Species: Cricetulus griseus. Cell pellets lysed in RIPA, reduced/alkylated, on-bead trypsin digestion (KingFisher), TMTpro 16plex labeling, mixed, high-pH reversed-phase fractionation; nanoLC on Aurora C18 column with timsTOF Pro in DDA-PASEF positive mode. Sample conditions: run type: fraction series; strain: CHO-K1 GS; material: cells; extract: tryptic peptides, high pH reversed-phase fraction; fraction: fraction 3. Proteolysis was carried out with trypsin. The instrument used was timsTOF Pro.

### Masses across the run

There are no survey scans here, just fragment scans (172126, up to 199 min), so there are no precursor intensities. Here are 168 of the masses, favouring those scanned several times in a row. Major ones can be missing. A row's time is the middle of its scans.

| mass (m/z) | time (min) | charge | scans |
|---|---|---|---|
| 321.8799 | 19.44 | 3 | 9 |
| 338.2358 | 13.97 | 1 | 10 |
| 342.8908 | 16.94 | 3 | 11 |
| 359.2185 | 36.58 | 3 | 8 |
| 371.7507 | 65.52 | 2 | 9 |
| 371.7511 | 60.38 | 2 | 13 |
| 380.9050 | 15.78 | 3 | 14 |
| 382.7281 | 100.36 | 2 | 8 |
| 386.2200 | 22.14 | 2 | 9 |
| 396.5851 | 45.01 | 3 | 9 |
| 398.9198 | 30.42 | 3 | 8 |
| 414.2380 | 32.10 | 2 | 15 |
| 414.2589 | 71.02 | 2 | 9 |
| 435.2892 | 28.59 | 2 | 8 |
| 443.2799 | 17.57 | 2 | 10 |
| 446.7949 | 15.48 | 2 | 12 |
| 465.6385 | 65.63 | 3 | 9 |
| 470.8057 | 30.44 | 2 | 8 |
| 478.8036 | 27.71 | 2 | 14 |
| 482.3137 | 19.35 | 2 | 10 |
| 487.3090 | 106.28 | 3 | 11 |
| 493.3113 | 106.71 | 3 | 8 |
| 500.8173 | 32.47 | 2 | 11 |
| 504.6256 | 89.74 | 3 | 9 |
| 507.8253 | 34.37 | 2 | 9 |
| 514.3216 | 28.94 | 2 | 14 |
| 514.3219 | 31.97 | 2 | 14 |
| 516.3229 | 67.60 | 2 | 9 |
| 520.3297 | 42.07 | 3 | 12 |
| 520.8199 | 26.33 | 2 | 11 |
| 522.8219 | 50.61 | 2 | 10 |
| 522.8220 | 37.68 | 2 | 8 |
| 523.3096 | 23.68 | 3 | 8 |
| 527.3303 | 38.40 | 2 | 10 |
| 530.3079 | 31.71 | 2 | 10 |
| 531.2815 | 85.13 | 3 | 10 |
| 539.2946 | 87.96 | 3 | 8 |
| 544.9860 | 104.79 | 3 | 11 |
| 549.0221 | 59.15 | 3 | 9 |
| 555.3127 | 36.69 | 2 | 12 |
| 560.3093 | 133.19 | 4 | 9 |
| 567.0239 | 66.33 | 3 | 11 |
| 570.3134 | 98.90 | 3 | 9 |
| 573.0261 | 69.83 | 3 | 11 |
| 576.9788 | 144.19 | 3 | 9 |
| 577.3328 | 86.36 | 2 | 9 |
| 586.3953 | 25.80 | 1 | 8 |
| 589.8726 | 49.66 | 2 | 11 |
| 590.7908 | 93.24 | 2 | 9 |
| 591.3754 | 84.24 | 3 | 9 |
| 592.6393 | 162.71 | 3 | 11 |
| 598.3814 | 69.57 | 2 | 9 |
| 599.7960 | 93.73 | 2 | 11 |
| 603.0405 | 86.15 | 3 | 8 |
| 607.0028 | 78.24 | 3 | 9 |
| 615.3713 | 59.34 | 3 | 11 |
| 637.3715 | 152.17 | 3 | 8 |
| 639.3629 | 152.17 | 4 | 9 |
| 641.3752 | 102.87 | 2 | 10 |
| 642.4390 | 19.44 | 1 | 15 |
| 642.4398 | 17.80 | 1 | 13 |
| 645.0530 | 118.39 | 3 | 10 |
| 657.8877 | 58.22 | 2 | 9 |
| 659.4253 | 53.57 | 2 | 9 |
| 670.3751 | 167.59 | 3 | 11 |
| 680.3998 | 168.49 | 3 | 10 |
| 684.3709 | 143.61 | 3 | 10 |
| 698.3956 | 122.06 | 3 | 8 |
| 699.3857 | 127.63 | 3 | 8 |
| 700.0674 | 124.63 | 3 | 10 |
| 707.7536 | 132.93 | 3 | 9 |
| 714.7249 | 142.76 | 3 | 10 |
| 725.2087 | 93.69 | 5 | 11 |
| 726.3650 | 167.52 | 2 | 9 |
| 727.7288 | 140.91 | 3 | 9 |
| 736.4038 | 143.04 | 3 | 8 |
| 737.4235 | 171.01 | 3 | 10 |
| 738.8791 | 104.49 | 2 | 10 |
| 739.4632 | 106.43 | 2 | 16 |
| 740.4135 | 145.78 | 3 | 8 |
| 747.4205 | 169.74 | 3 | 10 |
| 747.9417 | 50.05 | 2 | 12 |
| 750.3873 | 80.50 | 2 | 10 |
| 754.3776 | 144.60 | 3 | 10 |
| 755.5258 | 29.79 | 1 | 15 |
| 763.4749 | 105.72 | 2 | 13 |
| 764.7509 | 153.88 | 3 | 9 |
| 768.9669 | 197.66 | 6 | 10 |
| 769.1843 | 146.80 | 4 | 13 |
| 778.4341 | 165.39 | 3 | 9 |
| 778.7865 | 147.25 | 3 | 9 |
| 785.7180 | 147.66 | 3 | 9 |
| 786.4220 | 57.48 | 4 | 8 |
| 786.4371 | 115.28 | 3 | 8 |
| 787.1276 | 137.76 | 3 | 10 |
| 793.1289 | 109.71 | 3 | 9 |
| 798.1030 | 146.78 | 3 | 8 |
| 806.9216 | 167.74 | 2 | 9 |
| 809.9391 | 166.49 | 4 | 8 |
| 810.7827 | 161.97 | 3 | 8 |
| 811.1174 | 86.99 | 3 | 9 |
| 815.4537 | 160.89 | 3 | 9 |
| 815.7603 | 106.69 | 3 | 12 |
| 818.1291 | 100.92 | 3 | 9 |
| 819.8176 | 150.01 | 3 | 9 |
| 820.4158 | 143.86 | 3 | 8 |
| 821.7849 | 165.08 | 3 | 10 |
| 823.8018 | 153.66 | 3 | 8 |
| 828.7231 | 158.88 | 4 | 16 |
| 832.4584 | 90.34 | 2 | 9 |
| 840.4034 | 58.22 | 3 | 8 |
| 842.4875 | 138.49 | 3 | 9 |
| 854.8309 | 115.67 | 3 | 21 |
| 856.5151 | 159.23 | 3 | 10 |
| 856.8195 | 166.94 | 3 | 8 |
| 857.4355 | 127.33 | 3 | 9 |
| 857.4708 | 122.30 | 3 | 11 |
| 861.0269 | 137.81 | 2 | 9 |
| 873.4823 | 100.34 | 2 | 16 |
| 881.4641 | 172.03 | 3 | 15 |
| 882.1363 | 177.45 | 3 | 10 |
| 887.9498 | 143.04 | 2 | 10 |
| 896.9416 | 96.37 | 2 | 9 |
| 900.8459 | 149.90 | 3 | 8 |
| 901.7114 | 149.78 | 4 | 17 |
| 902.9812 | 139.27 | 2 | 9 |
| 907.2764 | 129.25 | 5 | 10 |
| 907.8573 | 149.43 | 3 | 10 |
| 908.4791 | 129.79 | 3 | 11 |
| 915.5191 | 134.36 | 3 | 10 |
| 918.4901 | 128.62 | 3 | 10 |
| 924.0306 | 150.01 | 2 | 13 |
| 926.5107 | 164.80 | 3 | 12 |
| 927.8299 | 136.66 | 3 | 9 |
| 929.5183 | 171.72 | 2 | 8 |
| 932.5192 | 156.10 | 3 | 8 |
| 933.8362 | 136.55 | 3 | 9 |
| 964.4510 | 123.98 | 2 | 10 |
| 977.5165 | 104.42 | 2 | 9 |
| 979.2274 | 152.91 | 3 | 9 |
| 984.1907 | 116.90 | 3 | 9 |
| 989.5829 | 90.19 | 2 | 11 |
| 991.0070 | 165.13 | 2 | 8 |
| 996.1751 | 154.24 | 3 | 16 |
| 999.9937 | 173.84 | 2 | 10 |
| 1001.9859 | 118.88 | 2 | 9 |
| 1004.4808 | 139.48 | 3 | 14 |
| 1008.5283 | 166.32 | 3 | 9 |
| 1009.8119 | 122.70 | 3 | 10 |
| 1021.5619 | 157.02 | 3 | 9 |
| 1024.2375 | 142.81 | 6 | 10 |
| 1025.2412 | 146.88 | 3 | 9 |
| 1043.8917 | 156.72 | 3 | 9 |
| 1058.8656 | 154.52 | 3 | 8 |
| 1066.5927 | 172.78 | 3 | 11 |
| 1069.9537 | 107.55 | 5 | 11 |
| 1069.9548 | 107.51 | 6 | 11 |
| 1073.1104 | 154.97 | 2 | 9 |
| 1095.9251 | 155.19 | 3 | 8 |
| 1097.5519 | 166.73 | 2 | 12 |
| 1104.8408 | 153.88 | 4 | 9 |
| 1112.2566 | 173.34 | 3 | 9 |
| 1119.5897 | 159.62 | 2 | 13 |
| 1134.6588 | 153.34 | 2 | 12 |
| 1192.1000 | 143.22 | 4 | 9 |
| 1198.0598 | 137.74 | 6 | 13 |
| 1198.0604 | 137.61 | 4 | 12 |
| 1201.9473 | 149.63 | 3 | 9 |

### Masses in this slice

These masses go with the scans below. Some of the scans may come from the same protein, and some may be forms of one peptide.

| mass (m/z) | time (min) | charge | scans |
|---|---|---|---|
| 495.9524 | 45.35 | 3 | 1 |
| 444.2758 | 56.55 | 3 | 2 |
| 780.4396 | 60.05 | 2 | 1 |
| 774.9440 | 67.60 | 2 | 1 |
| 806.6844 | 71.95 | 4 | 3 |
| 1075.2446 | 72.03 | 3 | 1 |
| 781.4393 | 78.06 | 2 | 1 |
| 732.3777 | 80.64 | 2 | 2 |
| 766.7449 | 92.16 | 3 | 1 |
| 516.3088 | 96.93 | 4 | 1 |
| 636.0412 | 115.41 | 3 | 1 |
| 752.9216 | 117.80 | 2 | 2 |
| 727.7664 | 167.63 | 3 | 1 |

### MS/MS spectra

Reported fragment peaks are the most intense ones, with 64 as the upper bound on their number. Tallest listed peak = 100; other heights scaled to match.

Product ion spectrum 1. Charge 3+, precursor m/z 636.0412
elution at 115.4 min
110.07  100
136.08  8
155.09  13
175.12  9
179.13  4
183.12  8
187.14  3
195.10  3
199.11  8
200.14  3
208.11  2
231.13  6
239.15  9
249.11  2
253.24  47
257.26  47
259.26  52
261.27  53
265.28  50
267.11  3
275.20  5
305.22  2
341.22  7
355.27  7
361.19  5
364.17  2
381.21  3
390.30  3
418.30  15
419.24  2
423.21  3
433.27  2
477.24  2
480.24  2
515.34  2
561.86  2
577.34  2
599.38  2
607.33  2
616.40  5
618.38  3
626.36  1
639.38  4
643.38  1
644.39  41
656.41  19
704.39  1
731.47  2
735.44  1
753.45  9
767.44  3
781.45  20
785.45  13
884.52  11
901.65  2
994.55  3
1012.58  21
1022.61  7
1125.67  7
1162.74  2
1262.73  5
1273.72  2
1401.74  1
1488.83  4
Peak identities:
- y1, 175.12
- y5, 599.38
- y6, 656.41
- y7, 785.45
- y8, 884.52
- y9, 1012.58
- y10, 1125.67
- y11, 1262.73
- y13, 1488.83
- b1, 418.30
- b2, 515.34
- b3, 644.39
- b4, 781.45
- y6-NH3, 639.38
- y7-H2O, 767.44
- y9-H2O, 994.55
- a1, 390.30
- a3, 616.40
- int. EH, 267.11
- int. LQV, 341.22
- int. PEH, 364.17
- immonium H, 110.07
- whole tag, 305.22
First choice: [TMTpro]-LPEHLQVEGPTLLR (99%)
From: Translation initiation factor eIF2B subunit delta (Eif2b4, A0A8C2MHI5)

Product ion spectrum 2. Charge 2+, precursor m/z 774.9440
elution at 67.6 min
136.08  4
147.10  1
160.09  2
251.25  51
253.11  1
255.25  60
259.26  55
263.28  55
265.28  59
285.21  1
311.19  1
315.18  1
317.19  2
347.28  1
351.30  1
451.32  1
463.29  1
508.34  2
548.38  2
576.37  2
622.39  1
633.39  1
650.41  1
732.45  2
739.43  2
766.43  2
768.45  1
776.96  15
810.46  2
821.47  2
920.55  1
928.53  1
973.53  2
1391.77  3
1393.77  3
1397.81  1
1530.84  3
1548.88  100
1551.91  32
Peak identities:
- y1, 451.32
- y2, 508.34
- y3, 622.39
- y5, 810.46
- y6, 973.53
- b2, 463.29
- b3, 576.37
- b4, 739.43
- a3, 548.38
- p, 1548.88
- immonium Y, 136.08
First choice: [TMTpro]-TGIYTSNGK[TMTpro] (90%)
From: 39S ribosomal protein L41, mitochondrial (Mrpl41, G3I5Y6)

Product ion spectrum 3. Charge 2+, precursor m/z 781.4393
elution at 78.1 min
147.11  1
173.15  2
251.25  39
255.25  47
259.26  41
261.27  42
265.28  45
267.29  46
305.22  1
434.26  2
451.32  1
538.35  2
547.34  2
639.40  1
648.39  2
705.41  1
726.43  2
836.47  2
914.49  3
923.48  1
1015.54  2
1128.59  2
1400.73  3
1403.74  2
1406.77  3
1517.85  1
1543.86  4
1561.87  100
Peak identities:
- y1, 451.32
- y2, 538.35
- y3, 639.40
- y4, 726.43
- y6, 914.49
- y7, 1015.54
- b1, 434.26
- b2, 547.34
- b3, 648.39
- b4, 705.41
- b6, 923.48
- p, 1561.87
- whole tag, 305.22
First choice: [TMTpro]-EITGMSTSK[TMTpro] (90%)
From: Translation initiation factor eIF2B subunit delta (Eif2b4, A0A8C2MHI5)

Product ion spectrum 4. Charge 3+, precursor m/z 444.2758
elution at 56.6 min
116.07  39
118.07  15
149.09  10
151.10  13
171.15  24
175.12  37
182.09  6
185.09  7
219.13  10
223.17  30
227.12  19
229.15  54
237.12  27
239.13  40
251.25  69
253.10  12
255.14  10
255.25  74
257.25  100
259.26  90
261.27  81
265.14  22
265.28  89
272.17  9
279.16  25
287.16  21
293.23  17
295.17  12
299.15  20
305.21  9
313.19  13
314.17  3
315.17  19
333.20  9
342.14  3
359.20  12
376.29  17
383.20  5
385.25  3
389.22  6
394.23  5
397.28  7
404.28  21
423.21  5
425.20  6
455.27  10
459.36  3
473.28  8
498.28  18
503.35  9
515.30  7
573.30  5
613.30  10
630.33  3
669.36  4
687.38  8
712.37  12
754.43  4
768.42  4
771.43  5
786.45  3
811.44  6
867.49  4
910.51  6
Peak identities:
- y1, 175.12
- y2, 272.17
- y4, 515.30
- y5, 630.33
- b1, 404.28
- b2, 503.35
- y2-NH3, 255.14
- y4-NH3, 498.28
- y5-NH3, 613.30
- y6-NH3, 712.37
- y7-NH3, 811.44
- y8-NH3, 910.51
- y8-H2O²⁺, 455.27
- a1, 376.29
- whole tag, 305.21
First choice: [TMTpro]-VVVVDSRPR (90%)
From: Translation initiation factor eIF2B subunit delta (Eif2b4, A0A8C2MHI5)

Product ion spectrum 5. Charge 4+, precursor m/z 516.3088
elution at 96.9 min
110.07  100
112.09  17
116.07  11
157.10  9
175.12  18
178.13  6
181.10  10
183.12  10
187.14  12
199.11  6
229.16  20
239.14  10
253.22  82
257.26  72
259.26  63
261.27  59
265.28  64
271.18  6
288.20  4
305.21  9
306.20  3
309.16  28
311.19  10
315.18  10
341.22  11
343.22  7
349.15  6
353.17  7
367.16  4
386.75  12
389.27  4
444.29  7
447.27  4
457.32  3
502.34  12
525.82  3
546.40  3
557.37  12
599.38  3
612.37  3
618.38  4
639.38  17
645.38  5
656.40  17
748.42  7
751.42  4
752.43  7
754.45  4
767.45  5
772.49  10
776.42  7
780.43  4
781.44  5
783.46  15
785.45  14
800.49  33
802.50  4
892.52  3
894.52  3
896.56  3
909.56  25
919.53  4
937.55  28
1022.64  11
Relative to scan 1, the neutral mass is about 156.10 Da heavier. Recurring here: that scan's y5, y6 and y7. Shifted by that mass: scan 1's b3 to 800.49 (b4 here), b4 to 937.55 (b5 here).
Peak identities:
- y4, 502.34
- y5, 599.38
- y6, 656.40
- y7, 785.45
- b4, 800.49
- b5, 937.55
- b6²⁺, 525.82
- b8²⁺, 639.38
- y2-NH3, 271.18
- y7-H2O, 767.45
- b2-NH3, 557.37
- b4-NH3, 783.46
- b5-H2O, 919.53
- a2, 546.40
- a4, 772.49
- a5, 909.56
- int. LQV, 341.22
- immonium H, 110.07
- immonium R-NH3, 112.09
- whole tag, 305.21
First choice: [TMTpro]-RLPEHLQVEGPTLLR (99%)
From: Translation initiation factor eIF2B subunit delta (Eif2b4, A0A8C2MHI5)

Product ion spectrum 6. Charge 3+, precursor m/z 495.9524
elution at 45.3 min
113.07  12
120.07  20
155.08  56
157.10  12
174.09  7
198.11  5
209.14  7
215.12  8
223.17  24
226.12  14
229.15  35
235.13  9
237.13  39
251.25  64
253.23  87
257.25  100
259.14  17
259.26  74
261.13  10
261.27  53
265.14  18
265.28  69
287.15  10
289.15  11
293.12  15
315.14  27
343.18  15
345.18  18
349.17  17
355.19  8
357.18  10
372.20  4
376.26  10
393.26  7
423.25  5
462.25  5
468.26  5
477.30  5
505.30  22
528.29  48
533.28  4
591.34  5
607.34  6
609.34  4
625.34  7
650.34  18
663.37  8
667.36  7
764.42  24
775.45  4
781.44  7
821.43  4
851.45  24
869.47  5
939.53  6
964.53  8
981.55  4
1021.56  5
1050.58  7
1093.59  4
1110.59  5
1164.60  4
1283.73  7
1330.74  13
Peak identities:
- y6, 528.29
- y8, 781.44
- y10, 981.55
- y11, 1110.59
- b1, 376.26
- b2, 505.30
- y4-NH3, 357.18
- y7-NH3, 667.36
- y8-NH3, 764.42
- y9-NH3, 851.45
- y10-NH3, 964.53
- a2, 477.30
First choice: [TMTpro]-AELSPRPGAAGR (90%)
From: Translation initiation factor eIF2B subunit delta (Eif2b4, A0A8C2MHI5)

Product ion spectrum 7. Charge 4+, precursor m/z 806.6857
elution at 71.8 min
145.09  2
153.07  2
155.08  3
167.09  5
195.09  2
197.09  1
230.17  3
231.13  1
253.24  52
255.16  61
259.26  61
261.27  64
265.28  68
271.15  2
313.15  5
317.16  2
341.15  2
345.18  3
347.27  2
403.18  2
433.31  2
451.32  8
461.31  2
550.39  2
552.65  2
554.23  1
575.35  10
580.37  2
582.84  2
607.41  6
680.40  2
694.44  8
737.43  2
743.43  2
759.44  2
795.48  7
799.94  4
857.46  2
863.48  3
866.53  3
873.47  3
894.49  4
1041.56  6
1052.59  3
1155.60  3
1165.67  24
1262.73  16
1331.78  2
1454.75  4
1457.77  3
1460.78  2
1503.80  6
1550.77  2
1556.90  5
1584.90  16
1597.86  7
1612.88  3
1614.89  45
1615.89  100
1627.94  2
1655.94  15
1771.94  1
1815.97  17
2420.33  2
Peak identities:
- y1, 451.32
- y2, 550.39
- y3, 607.41
- y4, 694.44
- y5, 795.48
- y6, 866.53
- y8, 1052.59
- b6, 1165.67
- b7, 1262.73
- b8²⁺, 680.40
- b10, 1584.90
- b11, 1655.94
- b12, 1815.97
- y13-H2O, 1550.77
- a10, 1556.90
- a11, 1627.94
First choice: [TMTpro]-K[TMTpro]GEQGGPPPQAC[Carbamidomethyl]PSTAGEATSGVK[TMTpro] (99%)
From: Translation initiation factor eIF2B subunit delta (Eif2b4, A0A8C2MHI5)

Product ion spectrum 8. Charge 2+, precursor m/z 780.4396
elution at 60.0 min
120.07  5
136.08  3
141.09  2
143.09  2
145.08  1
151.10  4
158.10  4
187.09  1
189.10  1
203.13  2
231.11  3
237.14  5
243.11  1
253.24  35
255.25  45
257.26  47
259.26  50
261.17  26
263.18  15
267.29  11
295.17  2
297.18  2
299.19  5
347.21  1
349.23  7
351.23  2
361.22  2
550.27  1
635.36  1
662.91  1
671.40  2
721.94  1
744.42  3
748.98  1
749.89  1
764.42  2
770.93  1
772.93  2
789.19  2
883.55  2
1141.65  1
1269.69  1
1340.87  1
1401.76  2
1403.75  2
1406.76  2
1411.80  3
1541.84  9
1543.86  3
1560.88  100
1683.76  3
Peak identities: no ion series assigned
First choice: no confident match

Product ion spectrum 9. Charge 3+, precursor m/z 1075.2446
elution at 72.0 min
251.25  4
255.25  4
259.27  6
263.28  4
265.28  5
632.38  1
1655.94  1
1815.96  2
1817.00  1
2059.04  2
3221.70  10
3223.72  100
Peak identities:
- y18, 2059.04
- b11, 1655.94
- b12, 1815.96
- p, 3223.72
First choice: [TMTpro]-K[TMTpro]GEQGGPPPQAC[Carbamidomethyl]PSTAGEATSGVK[TMTpro] (60%)
From: Translation initiation factor eIF2B subunit delta (Eif2b4, A0A8C2MHI5), if the peptide is right

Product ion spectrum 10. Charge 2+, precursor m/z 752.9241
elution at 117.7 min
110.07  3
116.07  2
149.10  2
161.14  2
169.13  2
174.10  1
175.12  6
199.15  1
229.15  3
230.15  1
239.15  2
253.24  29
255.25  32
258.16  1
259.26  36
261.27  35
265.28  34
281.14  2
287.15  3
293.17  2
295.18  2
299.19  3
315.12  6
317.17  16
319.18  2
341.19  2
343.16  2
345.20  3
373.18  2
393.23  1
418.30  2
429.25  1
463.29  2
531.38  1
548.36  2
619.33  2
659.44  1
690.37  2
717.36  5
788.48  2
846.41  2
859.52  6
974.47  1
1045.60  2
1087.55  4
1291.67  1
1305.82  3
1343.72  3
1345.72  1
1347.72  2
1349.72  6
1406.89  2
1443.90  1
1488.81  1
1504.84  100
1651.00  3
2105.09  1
Peak identities:
- y1, 175.12
- y6, 717.36
- y7, 846.41
- y8, 974.47
- y9, 1087.55
- b1, 418.30
- b2, 531.38
- b3, 659.44
- b4, 788.48
- b5, 859.52
- b6, 1045.60
- p, 1504.84
First choice: [TMTpro]-ILQEAWVEGR (90%)
From: Translation initiation factor eIF2B subunit delta (Eif2b4, A0A8C2MHI5)

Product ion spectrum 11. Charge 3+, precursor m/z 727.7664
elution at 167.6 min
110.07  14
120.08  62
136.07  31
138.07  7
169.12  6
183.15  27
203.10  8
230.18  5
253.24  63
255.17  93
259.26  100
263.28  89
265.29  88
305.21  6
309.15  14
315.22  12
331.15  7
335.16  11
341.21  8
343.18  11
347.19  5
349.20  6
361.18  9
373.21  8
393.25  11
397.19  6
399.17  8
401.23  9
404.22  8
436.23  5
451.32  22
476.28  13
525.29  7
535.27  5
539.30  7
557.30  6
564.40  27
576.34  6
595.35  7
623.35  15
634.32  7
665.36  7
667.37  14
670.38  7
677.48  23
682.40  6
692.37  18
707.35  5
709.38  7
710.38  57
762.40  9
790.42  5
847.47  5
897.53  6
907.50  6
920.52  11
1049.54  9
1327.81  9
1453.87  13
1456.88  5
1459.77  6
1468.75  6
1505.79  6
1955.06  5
Peak identities:
- y1, 451.32
- y2, 564.40
- y3, 677.48
- b2, 476.28
- b3, 623.35
- b4, 710.38
- b6, 920.52
- b7, 1049.54
- b4-H2O, 692.37
- a3, 595.35
- immonium F, 120.08
- whole tag, 305.21
First choice: [TMTpro]-GNFSPIELDNLLLK[TMTpro] (99%)
From: Rho GTPase-activating protein 29 (Arhgap29, A0A8C2LFZ5)

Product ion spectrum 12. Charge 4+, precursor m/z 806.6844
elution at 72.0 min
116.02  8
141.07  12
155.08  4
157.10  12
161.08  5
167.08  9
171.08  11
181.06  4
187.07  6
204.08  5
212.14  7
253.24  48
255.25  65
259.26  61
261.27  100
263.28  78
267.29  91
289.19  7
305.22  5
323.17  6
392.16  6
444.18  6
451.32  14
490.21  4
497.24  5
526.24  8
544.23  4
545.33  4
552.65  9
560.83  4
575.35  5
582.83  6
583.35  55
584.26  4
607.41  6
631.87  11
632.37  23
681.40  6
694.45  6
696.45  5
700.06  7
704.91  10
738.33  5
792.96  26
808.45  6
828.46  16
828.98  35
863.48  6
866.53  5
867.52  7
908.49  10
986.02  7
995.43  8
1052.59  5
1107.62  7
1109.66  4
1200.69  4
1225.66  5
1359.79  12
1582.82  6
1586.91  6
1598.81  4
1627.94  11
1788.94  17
The same precursor as scan 7 and at about the same time. The peaks in common include scan 7's y1, y3, y4, y6 and y8.
Peak identities:
- y1, 451.32
- y3, 607.41
- y4, 694.45
- y6, 866.53
- y8, 1052.59
- b6²⁺, 583.35
- b7²⁺, 631.87
- b8, 1359.79
- b10²⁺, 792.96
- b11²⁺, 828.46
- b12²⁺, 908.49
- whole tag, 305.22
First choice: [TMTpro]-K[TMTpro]GEQGGPPPQAC[Carbamidomethyl]PSTAGEATSGVK[TMTpro] (90%)
From: Translation initiation factor eIF2B subunit delta (Eif2b4, A0A8C2MHI5)

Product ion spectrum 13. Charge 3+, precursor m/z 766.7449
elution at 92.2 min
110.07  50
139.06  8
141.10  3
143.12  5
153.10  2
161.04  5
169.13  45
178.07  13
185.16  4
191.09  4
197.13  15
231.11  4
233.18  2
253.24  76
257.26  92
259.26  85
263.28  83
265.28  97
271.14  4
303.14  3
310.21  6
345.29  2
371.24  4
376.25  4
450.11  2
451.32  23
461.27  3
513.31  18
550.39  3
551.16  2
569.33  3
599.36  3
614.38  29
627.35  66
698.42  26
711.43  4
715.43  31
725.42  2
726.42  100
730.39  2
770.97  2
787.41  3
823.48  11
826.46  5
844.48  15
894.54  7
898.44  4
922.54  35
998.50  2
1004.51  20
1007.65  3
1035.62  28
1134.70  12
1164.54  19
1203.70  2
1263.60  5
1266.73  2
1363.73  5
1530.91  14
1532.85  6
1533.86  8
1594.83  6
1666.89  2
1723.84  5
Peak identities:
- y1, 451.32
- y2, 614.38
- y3, 715.43
- y4, 844.48
- y5, 1004.51
- y6, 1164.54
- y7, 1263.60
- b1, 376.25
- b2, 513.31
- b3, 627.35
- b4, 726.42
- b5, 823.48
- b6, 922.54
- b7, 1035.62
- b8, 1134.70
- y4-H2O, 826.46
- a3, 599.36
- a4, 698.42
- int. VP-CO, 169.13
- int. VP, 197.13
- int. PVL, 310.21
- int. C[Carbamidomethyl]C[Carbamidomethyl]E, 450.11
- int. C[Carbamidomethyl]C[Carbamidomethyl]ET, 551.16
- immonium H, 110.07
First choice: [TMTpro]-AHNVPVLVC[Carbamidomethyl]C[Carbamidomethyl]ETYK[TMTpro] (99%)
From: Translation initiation factor eIF2B subunit delta (Eif2b4, A0A8C2MHI5)

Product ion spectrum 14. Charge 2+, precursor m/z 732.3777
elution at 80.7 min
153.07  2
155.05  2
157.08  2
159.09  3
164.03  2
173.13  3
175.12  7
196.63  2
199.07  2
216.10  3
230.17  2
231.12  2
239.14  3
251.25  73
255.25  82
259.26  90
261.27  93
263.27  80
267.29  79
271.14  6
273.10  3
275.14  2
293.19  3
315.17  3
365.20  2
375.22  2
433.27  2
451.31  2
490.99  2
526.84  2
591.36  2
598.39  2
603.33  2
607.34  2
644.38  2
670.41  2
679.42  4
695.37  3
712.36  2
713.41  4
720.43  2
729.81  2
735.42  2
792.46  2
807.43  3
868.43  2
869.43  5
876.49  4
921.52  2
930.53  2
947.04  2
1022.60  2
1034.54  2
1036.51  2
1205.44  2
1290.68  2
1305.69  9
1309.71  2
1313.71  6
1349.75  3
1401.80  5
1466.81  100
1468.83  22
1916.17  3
Peak identities: no ion series assigned
First choice: not identified

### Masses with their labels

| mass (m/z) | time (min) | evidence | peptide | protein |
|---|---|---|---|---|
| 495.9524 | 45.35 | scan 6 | [TMTpro]-AELSPRPGAAGR | Eif2b4 |
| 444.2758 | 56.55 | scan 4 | [TMTpro]-VVVVDSRPR | Eif2b4 |
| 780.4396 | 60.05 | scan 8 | unlabelled | - |
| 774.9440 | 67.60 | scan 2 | [TMTpro]-TGIYTSNGK[TMTpro] | Mrpl41 |
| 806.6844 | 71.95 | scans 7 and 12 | [TMTpro]-K[TMTpro]GEQGGPPPQAC[Carbamidomethyl]PSTAGEATSGVK[TMTpro] | Eif2b4 |
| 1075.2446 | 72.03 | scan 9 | [TMTpro]-K[TMTpro]GEQGGPPPQAC[Carbamidomethyl]PSTAGEATSGVK[TMTpro] (uncertain) | Eif2b4, if the peptide is right |
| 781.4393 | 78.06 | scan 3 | [TMTpro]-EITGMSTSK[TMTpro] | Eif2b4 |
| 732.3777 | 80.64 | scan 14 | unlabelled | - |
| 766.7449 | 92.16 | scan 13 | [TMTpro]-AHNVPVLVC[Carbamidomethyl]C[Carbamidomethyl]ETYK[TMTpro] | Eif2b4 |
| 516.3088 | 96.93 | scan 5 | [TMTpro]-RLPEHLQVEGPTLLR | Eif2b4 |
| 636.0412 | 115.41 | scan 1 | [TMTpro]-LPEHLQVEGPTLLR | Eif2b4 |
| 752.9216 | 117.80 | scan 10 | [TMTpro]-ILQEAWVEGR | Eif2b4 |
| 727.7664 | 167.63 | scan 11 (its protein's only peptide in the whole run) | [TMTpro]-GNFSPIELDNLLLK[TMTpro] | Arhgap29 (rests on one peptide) |

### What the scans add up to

- Scans 1, 3, 4, 5, 6, 7, 10, 12 and 13: 8 peptides of Translation initiation factor eIF2B subunit delta (Eif2b4, A0A8C2MHI5). These scans cover residues 39-50, 140-178, 305-313, 367-376, 380-388 and 451-464 of its 545 residues. Scan 9 may belong here too.